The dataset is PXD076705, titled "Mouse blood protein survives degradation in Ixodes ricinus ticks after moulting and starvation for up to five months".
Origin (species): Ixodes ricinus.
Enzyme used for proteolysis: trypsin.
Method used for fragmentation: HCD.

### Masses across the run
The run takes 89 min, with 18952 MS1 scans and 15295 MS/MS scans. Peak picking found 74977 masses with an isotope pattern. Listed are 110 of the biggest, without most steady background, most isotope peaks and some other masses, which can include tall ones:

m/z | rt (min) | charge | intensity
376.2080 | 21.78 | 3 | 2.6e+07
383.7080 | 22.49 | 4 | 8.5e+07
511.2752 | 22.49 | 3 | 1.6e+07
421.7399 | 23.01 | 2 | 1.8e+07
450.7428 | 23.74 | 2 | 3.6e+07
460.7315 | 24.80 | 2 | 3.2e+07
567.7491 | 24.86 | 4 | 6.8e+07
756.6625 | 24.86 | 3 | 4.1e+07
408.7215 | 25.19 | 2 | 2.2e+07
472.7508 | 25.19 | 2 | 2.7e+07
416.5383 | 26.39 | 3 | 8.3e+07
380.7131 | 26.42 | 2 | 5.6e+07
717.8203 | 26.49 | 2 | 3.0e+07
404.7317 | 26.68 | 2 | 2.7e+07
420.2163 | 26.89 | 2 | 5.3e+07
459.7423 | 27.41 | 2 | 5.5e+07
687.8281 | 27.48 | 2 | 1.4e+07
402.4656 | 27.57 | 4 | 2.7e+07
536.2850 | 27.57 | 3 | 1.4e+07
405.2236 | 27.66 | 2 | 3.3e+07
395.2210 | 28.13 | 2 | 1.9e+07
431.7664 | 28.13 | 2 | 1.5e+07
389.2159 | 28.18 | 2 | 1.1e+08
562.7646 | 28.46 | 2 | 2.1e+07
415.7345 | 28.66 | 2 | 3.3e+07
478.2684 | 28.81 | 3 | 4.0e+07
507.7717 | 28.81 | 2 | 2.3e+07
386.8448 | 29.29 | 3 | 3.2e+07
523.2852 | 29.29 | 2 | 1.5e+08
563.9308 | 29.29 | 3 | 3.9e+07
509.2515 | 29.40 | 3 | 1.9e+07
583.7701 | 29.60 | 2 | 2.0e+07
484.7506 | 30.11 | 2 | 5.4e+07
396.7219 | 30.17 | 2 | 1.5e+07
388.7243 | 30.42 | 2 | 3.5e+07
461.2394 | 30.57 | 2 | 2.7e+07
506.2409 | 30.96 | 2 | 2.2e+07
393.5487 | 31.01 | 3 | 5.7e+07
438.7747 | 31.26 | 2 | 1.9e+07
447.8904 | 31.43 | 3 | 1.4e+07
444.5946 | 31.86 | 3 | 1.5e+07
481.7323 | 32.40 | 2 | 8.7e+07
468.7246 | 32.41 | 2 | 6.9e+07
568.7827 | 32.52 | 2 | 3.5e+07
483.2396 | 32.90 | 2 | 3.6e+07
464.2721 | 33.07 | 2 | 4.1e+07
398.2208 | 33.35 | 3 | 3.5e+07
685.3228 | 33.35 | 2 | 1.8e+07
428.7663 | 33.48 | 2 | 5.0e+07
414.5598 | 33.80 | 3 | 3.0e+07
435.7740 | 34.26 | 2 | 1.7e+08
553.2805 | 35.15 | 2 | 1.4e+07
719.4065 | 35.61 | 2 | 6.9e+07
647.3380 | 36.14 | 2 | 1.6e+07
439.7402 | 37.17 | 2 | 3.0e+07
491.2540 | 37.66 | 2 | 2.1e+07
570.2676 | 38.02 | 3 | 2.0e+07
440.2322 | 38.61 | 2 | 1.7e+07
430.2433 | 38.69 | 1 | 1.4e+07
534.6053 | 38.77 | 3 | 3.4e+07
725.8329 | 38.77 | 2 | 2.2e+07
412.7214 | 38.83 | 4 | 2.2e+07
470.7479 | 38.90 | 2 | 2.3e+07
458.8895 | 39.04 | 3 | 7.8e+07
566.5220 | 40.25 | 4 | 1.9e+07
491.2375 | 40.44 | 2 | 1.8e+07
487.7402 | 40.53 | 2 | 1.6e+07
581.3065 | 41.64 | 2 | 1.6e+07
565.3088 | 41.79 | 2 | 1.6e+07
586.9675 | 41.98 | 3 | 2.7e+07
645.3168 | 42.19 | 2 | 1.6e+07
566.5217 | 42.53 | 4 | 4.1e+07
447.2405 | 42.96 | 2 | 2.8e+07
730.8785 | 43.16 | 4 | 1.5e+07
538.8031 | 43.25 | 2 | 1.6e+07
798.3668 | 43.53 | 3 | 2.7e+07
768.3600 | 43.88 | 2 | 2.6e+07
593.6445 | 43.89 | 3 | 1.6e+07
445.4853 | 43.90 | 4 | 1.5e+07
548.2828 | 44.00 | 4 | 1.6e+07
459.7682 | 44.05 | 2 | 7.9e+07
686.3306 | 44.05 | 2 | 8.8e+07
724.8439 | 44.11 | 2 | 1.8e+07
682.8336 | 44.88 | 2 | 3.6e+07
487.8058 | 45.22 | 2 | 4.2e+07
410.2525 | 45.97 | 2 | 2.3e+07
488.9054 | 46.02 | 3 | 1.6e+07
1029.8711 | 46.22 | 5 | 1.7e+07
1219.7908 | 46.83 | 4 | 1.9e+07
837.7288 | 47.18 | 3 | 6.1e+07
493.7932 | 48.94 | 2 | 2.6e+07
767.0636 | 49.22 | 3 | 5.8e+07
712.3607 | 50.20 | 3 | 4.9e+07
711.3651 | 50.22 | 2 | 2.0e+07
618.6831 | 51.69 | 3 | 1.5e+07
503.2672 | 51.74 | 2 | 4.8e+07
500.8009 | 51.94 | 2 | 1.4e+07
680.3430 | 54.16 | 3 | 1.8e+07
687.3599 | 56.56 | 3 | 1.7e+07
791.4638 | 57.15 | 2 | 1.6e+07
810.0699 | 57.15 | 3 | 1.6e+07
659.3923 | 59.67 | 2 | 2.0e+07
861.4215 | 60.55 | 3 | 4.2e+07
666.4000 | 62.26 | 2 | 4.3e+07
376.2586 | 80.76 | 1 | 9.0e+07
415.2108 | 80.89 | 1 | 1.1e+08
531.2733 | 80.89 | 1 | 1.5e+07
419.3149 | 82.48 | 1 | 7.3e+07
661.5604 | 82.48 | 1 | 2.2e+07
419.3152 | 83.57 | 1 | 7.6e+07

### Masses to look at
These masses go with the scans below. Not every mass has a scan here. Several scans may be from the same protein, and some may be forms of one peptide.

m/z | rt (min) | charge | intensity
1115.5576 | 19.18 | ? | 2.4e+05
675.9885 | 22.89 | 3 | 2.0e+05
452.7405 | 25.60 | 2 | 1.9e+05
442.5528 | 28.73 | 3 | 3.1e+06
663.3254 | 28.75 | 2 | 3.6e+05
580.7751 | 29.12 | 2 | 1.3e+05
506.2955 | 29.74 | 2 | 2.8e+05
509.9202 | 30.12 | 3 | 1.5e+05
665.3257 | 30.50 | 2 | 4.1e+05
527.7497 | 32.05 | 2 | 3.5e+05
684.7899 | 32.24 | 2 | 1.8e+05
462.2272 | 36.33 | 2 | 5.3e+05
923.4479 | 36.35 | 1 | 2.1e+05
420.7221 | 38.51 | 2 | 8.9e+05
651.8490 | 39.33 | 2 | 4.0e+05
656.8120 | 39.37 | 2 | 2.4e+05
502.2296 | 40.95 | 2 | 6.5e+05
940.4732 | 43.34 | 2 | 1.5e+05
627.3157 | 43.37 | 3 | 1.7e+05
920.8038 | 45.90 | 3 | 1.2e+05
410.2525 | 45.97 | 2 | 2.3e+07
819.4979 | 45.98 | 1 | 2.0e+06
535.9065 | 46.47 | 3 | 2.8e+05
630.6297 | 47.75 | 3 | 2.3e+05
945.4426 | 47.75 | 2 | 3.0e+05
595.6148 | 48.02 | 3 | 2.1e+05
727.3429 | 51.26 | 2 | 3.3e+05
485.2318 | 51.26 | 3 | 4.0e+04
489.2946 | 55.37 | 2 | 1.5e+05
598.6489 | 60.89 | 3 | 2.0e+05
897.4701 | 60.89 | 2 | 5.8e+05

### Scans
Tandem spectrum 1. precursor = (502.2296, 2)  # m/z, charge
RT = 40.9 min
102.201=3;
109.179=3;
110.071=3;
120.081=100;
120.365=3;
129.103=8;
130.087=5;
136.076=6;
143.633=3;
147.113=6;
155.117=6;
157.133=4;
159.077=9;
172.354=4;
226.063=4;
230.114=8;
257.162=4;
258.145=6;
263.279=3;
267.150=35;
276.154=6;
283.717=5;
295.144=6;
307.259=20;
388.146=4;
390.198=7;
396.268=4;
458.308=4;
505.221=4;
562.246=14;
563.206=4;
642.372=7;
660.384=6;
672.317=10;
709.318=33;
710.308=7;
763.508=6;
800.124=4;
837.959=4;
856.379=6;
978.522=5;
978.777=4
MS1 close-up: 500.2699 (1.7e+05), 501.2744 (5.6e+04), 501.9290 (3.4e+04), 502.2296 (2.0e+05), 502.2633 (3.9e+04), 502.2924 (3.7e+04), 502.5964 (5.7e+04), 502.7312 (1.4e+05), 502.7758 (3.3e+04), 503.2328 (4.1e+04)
Interpreted peaks:
y1: 147.113
y2: 276.154
y3: 390.198
y4: 505.221
y5: 562.246
y6: 709.318
y7: 856.379
b2: 295.144
y1-H2O: 129.103
y1-NH3: 130.087
y2-H2O: 258.145
a2: 267.150
imm(F): 120.081
Best candidate: FFFGDNEK 0.99

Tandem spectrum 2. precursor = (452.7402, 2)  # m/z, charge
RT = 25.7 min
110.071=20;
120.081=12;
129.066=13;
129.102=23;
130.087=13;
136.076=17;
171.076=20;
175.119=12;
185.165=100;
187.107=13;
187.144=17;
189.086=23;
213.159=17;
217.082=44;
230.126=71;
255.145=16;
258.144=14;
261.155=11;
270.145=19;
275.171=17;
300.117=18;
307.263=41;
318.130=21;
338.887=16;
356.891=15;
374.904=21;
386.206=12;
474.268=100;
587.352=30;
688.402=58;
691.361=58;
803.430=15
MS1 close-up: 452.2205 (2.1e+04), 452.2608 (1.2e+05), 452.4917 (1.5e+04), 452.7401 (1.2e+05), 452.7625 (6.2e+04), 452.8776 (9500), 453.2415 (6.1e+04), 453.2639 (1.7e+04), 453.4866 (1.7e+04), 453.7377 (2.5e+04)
Interpreted peaks:
y1: 175.119
y4: 474.268
y5: 587.352
y6: 688.402
y7: 803.430
b2: 217.082
b3: 318.130
y2-NH3: 255.145
b3-H2O: 300.117
a2: 189.086
Best candidate: TDTITTPR 0.99

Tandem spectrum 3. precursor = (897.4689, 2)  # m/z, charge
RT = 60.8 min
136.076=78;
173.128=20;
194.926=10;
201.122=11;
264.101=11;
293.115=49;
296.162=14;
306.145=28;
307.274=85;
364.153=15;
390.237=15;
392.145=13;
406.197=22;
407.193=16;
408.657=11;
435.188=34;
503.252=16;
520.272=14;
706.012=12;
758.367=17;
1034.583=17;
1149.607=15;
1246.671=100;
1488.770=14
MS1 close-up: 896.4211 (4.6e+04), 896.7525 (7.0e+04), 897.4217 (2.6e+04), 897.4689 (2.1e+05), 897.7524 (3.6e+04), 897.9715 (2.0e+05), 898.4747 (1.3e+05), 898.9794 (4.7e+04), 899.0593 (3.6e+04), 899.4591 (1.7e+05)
Interpreted peaks:
y4: 390.237
y10: 1034.583
y11: 1149.607
y12: 1246.671
y14: 1488.770
b3: 306.145
b4: 435.188
a4: 407.193
int YE: 293.115
int AYE: 364.153
int YEL: 406.197
int YELP: 503.252
imm(Y): 136.076
Best candidate: AAYELPDGVEFLVGSVK 0.90

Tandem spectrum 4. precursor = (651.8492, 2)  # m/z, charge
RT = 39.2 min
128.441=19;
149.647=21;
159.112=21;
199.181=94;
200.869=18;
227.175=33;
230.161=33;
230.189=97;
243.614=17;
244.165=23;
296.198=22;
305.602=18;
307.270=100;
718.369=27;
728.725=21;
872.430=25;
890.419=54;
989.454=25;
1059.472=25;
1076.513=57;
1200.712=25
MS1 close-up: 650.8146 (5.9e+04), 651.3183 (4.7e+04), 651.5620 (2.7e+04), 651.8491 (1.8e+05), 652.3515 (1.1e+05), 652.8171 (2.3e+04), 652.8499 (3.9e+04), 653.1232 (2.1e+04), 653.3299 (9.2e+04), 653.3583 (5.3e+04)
Interpreted peaks:
y6: 718.369
y8: 890.419
y10: 1076.513
b2: 227.175
b3-H2O: 296.198
a2: 199.181
Best candidate: LISVGDINQDTK 0.90

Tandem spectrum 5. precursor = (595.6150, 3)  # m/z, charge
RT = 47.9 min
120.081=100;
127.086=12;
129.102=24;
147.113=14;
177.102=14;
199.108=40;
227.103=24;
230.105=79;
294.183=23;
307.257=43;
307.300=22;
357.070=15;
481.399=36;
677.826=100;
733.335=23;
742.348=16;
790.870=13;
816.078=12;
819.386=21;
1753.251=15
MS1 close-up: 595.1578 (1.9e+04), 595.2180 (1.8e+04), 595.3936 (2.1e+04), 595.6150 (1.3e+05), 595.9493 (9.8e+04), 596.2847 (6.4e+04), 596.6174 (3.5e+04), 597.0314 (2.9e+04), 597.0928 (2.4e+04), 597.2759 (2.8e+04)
Interpreted peaks:
y1: 147.113
y2: 294.183
y10(2+): 677.826
y11(2+): 742.348
y12(2+): 790.870
y13(2+): 819.386
y1-H2O: 129.102
y11-H2O(2+): 733.335
a2: 177.102
int PE-CO: 199.108
int PE: 227.103
imm(F): 120.081
Best candidate: FGPEPEFSREEWFK 0.90

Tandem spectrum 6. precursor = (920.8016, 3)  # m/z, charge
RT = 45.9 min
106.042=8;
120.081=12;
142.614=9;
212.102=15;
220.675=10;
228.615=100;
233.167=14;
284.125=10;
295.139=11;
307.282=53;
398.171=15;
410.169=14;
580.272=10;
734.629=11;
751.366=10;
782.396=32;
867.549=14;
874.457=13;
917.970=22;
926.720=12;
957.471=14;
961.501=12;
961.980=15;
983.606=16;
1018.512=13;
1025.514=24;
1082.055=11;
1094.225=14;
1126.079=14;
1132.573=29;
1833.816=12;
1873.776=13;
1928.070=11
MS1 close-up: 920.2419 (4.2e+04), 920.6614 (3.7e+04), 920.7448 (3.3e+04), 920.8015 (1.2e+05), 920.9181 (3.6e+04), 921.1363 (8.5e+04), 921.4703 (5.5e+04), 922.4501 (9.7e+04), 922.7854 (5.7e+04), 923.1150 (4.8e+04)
Interpreted peaks: -
Best candidate: no peptide assigned

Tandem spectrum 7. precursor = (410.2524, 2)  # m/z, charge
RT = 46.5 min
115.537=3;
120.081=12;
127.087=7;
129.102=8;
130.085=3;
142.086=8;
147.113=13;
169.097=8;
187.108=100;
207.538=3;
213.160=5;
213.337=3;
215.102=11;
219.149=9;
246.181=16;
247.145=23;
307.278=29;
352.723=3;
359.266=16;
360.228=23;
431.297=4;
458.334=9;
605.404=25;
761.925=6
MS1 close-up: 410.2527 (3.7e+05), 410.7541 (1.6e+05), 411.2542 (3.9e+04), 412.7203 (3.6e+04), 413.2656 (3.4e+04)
Interpreted peaks:
y1: 147.113
y2: 246.181
y3: 359.266
y4: 458.334
y5: 605.404
b2: 215.102
y1-H2O: 129.102
y1-NH3: 130.085
a2: 187.108
int VL: 213.160
int VF-CO: 219.149
int VF: 247.145
int FVL: 360.228
imm(F): 120.081
Best candidate: DVFVLVK 0.99

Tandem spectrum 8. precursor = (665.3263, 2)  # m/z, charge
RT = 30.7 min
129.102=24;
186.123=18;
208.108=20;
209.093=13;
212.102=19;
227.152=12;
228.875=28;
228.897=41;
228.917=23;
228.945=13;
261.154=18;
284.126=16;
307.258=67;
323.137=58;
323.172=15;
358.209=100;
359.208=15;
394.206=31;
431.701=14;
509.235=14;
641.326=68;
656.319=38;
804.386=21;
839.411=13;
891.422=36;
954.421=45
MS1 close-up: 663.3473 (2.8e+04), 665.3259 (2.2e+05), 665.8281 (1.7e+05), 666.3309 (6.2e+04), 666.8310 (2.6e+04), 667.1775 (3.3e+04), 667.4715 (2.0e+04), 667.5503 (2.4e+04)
Interpreted peaks:
y2: 261.154
y3: 358.209
y6: 641.326
y7: 804.386
y8: 891.422
y1-H2O: 129.102
b2-H2O: 208.108
b2-NH3: 209.093
b3-NH3: 323.137
b5-NH3: 509.235
b8-H2O: 839.411
precursor-H2O(2+): 656.319
int PN: 212.102
int PAD: 284.126
Best candidate: QPNVSYPADPNK 0.90

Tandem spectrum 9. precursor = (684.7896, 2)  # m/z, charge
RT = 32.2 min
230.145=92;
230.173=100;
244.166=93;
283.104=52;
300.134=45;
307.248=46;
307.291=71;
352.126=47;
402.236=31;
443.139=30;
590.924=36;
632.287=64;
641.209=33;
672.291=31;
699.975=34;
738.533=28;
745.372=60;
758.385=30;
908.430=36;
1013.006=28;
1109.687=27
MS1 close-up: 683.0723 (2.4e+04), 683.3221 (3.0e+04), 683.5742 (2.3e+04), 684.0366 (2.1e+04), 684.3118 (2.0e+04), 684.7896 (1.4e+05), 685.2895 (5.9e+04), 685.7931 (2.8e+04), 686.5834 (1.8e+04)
Interpreted peaks:
y2: 244.166
y4: 402.236
y6: 632.287
y7: 745.372
y8: 908.430
b3-H2O: 283.104
b4-H2O: 443.139
Best candidate: EGNC(cam)YLDDGTPK 0.90

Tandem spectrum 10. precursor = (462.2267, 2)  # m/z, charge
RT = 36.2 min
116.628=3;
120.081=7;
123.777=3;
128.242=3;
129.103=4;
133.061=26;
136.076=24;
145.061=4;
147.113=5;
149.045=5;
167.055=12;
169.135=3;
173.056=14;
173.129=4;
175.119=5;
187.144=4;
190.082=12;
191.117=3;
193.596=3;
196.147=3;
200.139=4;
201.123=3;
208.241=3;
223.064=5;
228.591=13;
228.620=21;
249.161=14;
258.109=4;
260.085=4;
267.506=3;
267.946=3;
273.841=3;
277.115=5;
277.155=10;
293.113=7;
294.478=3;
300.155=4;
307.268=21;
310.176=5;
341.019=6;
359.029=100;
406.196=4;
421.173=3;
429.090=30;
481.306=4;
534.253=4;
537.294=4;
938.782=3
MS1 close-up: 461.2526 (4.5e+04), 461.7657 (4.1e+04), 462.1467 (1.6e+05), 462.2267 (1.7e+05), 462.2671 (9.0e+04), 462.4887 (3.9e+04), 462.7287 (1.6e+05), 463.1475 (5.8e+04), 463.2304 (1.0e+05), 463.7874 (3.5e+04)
Interpreted peaks:
y1: 133.061
y2: 190.082
y3: 277.115
b2: 277.155
b3: 406.196
b4: 534.253
y2-NH3: 173.056
y3-NH3: 260.085
a2: 249.161
int YEQ: 421.173
imm(Y): 136.076
Best candidate: LYEQLSGN 0.90

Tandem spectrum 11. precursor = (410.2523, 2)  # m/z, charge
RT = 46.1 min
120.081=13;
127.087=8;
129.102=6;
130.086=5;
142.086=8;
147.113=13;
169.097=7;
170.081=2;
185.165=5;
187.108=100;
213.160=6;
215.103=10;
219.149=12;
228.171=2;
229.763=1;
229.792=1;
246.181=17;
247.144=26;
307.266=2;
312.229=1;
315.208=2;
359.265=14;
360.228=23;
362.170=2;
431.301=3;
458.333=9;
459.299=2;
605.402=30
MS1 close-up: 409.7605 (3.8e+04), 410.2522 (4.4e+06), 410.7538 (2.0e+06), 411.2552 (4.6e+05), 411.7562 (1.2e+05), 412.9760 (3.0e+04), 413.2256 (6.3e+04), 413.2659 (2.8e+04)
Same precursor as scan 7 and at about the same time. Recurring here: that scan's b2, y1, y2, y3, y4 and y5.
Interpreted peaks:
y1: 147.113
y2: 246.181
y3: 359.265
y4: 458.333
y5: 605.402
b2: 215.103
b3: 362.170
y1-H2O: 129.102
y1-NH3: 130.086
y2-H2O: 228.171
a2: 187.108
int VL-CO: 185.165
int VL: 213.160
int VF-CO: 219.149
int VF: 247.144
int VLV: 312.229
int FVL: 360.228
int VFVL: 459.299
imm(F): 120.081
Best candidate: DVFVLVK 0.99

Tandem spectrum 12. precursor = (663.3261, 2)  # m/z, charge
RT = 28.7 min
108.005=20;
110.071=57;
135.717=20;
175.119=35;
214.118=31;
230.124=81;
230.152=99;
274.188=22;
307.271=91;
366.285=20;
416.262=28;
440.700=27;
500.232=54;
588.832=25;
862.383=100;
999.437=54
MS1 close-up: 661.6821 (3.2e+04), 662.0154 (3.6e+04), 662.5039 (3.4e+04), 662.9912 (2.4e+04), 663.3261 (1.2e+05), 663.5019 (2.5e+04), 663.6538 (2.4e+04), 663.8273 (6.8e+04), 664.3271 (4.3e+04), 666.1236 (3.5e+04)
Interpreted peaks:
y1: 175.119
y3: 416.262
y7: 862.383
y8: 999.437
y8(2+): 500.232
b2: 214.118
imm(H): 110.071
Best candidate: VNLHDESDLQR 0.99

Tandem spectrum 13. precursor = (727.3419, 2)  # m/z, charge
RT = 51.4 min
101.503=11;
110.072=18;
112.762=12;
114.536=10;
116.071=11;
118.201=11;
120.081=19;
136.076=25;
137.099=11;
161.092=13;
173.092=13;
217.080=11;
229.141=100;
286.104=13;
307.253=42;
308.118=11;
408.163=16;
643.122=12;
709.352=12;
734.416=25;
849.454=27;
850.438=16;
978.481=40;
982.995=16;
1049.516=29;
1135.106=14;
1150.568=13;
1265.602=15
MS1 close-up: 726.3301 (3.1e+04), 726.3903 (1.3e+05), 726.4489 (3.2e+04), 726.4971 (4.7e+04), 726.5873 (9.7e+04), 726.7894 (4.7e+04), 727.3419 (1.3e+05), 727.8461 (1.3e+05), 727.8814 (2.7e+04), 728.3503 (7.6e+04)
Interpreted peaks:
y6: 734.416
y7: 849.454
y8: 978.481
y9: 1049.516
y10: 1150.568
y11: 1265.602
b3-H2O: 286.104
a2: 161.092
imm(F): 120.081
Best candidate: STDTAEDFIEGLR 0.99

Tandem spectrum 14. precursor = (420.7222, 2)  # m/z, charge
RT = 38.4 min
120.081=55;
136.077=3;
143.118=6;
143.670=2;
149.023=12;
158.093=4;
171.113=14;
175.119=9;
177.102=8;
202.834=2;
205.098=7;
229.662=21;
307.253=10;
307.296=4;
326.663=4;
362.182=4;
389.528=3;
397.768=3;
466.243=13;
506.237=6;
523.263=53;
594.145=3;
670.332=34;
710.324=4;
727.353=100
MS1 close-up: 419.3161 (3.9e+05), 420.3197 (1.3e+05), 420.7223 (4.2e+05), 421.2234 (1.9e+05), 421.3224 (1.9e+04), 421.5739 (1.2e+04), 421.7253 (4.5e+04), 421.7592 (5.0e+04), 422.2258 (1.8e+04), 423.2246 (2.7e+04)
Interpreted peaks:
y1: 175.119
y4: 466.243
y5: 523.263
y6: 670.332
y7: 727.353
b2: 171.113
y1-NH3: 158.093
y3-NH3: 362.182
y5-NH3: 506.237
y6-H2O(2+): 326.663
y7-NH3: 710.324
a2: 143.118
int GF-CO: 177.102
int GF: 205.098
imm(F): 120.081
Best candidate: IGFGSGFR 0.99

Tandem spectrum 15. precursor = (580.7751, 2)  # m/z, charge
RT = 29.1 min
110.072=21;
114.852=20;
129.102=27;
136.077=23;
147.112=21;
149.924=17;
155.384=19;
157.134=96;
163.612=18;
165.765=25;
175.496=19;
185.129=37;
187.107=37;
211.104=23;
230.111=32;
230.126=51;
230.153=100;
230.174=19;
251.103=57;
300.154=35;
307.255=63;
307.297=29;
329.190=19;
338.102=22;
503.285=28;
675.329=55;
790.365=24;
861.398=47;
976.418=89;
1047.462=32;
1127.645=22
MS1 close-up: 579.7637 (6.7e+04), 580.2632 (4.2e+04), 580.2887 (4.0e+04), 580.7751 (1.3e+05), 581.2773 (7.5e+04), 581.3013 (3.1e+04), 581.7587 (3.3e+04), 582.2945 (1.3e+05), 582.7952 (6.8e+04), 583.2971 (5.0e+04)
Interpreted peaks:
y1: 147.112
y5: 503.285
y7: 675.329
y8: 790.365
y9: 861.398
y10: 976.418
y11: 1047.462
b2: 185.129
b3: 300.154
y1-H2O: 129.102
a2: 157.134
Best candidate: LADADGDGALDK 0.99

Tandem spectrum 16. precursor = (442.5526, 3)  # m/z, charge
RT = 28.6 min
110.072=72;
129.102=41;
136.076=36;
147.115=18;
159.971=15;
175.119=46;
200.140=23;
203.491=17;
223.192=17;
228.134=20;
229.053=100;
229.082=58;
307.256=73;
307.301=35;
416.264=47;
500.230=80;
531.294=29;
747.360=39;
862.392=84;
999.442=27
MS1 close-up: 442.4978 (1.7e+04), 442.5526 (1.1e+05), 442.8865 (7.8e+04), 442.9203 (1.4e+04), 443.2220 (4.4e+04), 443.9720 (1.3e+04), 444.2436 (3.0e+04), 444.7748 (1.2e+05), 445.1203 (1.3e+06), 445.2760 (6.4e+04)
The same neutral mass as scan 12, at another charge and at about the same time. Shared peaks include that scan's y1, y3, y7, y8 and y8(2+).
Interpreted peaks:
y1: 175.119
y3: 416.264
y4: 531.294
y6: 747.360
y7: 862.392
y8: 999.442
y8(2+): 500.230
int NL-CO: 200.140
int NL: 228.134
imm(H): 110.072
Best candidate: VNLHDESDLQR 0.99

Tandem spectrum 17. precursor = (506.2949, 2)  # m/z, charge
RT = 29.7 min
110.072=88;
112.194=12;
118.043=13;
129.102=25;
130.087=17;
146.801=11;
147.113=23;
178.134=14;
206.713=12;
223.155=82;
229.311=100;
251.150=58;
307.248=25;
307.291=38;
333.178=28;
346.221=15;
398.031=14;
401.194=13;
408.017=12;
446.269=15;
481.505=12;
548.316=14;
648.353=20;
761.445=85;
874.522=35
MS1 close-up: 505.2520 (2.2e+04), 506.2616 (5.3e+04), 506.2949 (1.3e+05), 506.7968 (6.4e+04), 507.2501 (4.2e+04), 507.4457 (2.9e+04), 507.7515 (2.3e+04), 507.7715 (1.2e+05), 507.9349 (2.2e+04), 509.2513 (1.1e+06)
Interpreted peaks:
y1: 147.113
y3: 333.178
y4: 446.269
y6: 648.353
y7: 761.445
y8: 874.522
b2: 251.150
y1-H2O: 129.102
y1-NH3: 130.087
b3-H2O: 346.221
b5-H2O: 548.316
a2: 223.155
imm(H): 110.072
Best candidate: HLLTTLGEK 0.99

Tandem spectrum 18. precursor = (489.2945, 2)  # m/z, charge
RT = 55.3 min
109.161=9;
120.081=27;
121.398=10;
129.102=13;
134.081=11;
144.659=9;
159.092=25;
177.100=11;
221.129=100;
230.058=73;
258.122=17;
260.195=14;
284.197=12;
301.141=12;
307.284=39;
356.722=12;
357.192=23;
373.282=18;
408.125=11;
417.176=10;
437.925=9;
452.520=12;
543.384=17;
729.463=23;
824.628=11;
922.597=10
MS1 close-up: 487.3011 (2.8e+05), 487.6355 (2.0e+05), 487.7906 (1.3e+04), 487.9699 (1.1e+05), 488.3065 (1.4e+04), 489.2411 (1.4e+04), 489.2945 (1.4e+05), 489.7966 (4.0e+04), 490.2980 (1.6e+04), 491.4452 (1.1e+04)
Interpreted peaks:
y2: 260.195
y3: 373.282
y5: 543.384
y6: 729.463
y1-H2O: 129.102
y6-NH3(2+): 356.722
a2: 221.129
int WA: 258.122
int AVL: 284.197
int WAV: 357.192
imm(F): 120.081
imm(W): 159.092
Best candidate: TFWAVLLK 0.80

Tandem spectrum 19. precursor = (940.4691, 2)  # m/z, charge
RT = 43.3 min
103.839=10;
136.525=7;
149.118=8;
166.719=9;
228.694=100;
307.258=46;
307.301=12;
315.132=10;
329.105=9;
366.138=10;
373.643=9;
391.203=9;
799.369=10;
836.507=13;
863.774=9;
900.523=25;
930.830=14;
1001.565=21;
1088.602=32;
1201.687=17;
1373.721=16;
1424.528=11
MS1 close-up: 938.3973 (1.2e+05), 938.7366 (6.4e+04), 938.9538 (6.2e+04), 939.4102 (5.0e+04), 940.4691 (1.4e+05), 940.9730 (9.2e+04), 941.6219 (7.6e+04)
Interpreted peaks:
y8: 900.523
y9: 1001.565
y10: 1088.602
y11: 1201.687
y13: 1373.721
Best candidate: SSSGTSGDLSTSLNNVVVR 0.90

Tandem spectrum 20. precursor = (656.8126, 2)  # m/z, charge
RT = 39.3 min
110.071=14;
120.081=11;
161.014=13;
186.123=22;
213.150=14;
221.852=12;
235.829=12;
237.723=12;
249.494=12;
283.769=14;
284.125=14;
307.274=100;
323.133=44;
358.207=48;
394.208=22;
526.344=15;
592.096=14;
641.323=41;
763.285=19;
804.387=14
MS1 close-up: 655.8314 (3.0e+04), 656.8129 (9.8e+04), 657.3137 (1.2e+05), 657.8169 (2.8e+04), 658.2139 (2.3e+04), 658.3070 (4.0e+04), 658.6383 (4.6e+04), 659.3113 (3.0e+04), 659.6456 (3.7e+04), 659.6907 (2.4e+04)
Against scan 8, the neutral mass is about 17.03 Da lighter. Recurring here: that scan's y3, y6 and y7.
Interpreted peaks:
y3: 358.207
y6: 641.323
y7: 804.387
b3: 323.133
int PAD: 284.125
Best candidate: (pyro)-QPNVSYPADPNK 0.90

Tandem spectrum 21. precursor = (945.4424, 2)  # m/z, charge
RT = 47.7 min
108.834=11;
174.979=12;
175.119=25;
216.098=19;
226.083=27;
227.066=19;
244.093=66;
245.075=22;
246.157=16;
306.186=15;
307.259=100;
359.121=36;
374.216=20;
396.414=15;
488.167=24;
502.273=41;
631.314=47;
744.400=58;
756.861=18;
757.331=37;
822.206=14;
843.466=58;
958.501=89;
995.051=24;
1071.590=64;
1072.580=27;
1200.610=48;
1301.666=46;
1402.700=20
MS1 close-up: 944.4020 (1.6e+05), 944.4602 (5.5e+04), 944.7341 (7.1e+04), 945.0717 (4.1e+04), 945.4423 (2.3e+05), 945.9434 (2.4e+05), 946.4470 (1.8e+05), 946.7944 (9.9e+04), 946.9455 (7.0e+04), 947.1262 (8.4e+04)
Interpreted peaks:
y1: 175.119
y2: 246.157
y3: 374.216
y4: 502.273
y5: 631.314
y6: 744.400
y7: 843.466
y8: 958.501
y9: 1071.590
y10: 1200.610
y11: 1301.666
y12: 1402.700
b2: 244.093
b3: 359.121
b4: 488.167
b2-H2O: 226.083
b2-NH3: 227.066
a2: 216.098
int ED: 245.075
Best candidate: NEDETTELDVLEQQAR 0.99

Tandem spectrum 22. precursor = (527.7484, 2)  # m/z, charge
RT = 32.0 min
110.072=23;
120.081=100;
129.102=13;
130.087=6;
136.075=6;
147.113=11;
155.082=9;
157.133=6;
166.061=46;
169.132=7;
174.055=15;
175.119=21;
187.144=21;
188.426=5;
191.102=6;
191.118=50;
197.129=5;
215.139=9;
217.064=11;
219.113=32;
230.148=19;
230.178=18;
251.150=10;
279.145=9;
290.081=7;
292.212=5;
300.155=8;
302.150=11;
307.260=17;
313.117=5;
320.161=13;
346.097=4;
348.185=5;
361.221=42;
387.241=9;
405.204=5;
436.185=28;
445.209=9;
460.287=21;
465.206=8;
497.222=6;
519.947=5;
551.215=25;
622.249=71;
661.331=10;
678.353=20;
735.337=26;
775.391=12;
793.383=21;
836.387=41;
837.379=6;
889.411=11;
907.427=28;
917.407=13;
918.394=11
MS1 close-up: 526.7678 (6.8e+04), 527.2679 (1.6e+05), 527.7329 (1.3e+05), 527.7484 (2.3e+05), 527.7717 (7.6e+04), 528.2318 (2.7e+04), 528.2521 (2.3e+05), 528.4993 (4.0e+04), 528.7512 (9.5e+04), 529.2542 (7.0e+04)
Interpreted peaks:
y1: 147.113
y3: 436.185
y4: 551.215
y5: 622.249
y6: 735.337
y7: 836.387
y8: 907.427
b2: 219.113
b3: 320.161
y1-H2O: 129.102
y1-NH3: 130.087
y8-H2O: 889.411
y8-H2O(2+): 445.209
b3-H2O: 302.150
a2: 191.118
int TL-CO: 187.144
int TL-H2O: 197.129
int TL: 215.139
int C(cam)E: 290.081
int LAD: 300.155
imm(F): 120.081
Best candidate: FATLADC(cam)EK 0.99

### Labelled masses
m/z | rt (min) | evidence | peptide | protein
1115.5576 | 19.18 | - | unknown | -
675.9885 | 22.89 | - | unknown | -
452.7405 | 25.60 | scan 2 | TDTITTPR | Putative lipocalin-2 1 (V5GGX9)
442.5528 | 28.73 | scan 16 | VNLHDESDLQR | Putative cuticular protein (A0A0K8RP08)
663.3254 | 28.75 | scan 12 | VNLHDESDLQR | Putative cuticular protein (A0A0K8RP08)
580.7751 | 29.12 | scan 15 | LADADGDGALDK | Reticulocalbin-3 (V5HIV1)
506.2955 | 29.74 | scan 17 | HLLTTLGEK | Putative myosin essential light chain ef-hand protein superfamily (A0A0K8R3E7)
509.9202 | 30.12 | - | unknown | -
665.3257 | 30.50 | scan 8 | QPNVSYPADPNK | Putative phosphatidylethanolamine-binding protein 1 (A0A0K8R2W1)
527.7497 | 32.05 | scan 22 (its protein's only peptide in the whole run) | FATLADC(cam)EK | Putative secreted protein (V5GTG4) (rests on one peptide)
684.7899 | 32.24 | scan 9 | EGNC(cam)YLDDGTPK | Putative basic tail protein (A0A0K8RLJ7)
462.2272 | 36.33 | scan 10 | LYEQLSGN | Putative phosphatidylethanolamine-binding protein 1 (A0A0K8R2W1)
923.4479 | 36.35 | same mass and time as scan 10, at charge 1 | LYEQLSGN | Putative phosphatidylethanolamine-binding protein 1 (A0A0K8R2W1)
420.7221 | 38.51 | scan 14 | IGFGSGFR | Putative conserved secreted protein (A0A6B0URI0)
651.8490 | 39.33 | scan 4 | LISVGDINQDTK | Reticulocalbin-3 (V5HIV1)
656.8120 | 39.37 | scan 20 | (pyro)-QPNVSYPADPNK | Putative phosphatidylethanolamine-binding protein 1 (A0A0K8R2W1)
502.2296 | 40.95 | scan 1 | FFFGDNEK | Putative basic tail protein (A0A0K8RLJ7)
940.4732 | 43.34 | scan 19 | SSSGTSGDLSTSLNNVVVR | Uncharacterized protein (V5H865)
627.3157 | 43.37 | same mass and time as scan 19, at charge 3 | SSSGTSGDLSTSLNNVVVR | Uncharacterized protein (V5H865)
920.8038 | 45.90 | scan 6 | unknown | -
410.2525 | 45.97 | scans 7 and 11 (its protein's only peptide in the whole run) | DVFVLVK | Putative vitellogenin-2 (A0A6B0VGF6) (rests on one peptide)
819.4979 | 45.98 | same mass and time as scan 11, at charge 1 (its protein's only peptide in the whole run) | DVFVLVK | Putative vitellogenin-2 (A0A6B0VGF6) (rests on one peptide)
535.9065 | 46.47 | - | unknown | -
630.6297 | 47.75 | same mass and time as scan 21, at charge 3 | NEDETTELDVLEQQAR | Glutathione S-transferase (A0A0K8RPZ1)
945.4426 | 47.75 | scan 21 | NEDETTELDVLEQQAR | Glutathione S-transferase (A0A0K8RPZ1)
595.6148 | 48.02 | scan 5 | FGPEPEFSREEWFK | Glutathione S-transferase (A0A0K8RPZ1)
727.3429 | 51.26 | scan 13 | STDTAEDFIEGLR | Putative myosin essential light chain ef-hand protein superfamily (A0A0K8R3E7)
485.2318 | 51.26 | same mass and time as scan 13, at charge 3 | STDTAEDFIEGLR | Putative myosin essential light chain ef-hand protein superfamily (A0A0K8R3E7)
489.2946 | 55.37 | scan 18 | TFWAVLLK (uncertain) | Uncharacterized protein (V5H865), if the peptide is right
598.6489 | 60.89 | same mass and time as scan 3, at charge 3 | AAYELPDGVEFLVGSVK | Putative cuticular protein (A0A0K8RP08)
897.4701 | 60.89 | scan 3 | AAYELPDGVEFLVGSVK | Putative cuticular protein (A0A0K8RP08)

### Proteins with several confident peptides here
- Scans 1 and 9: 2 peptides of Putative basic tail protein (A0A0K8RLJ7). These scans cover residues 54-61 and 75-86 of its 122 residues.
- Scans 3, 12 and 16: 2 peptides of Putative cuticular protein (A0A0K8RP08). These scans cover residues 48-64 and 148-158 of its 173 residues.
- Scans 4 and 15: 2 peptides of Reticulocalbin-3 (V5HIV1). These scans cover residues 156-167 and 268-279 of its 315 residues.
- Scans 5 and 21: 2 peptides of Glutathione S-transferase (A0A0K8RPZ1). These scans cover residues 49-62 and 104-119 of its 234 residues.
- Scans 8, 10 and 20: 2 peptides of Putative phosphatidylethanolamine-binding protein 1 (A0A0K8R2W1). These scans cover residues 72-83 and 201-208 of its 208 residues.
- Scans 13 and 17: 2 peptides of Putative myosin essential light chain ef-hand protein superfamily (A0A0K8R3E7). These scans cover residues 78-90 and 107-115 of its 147 residues.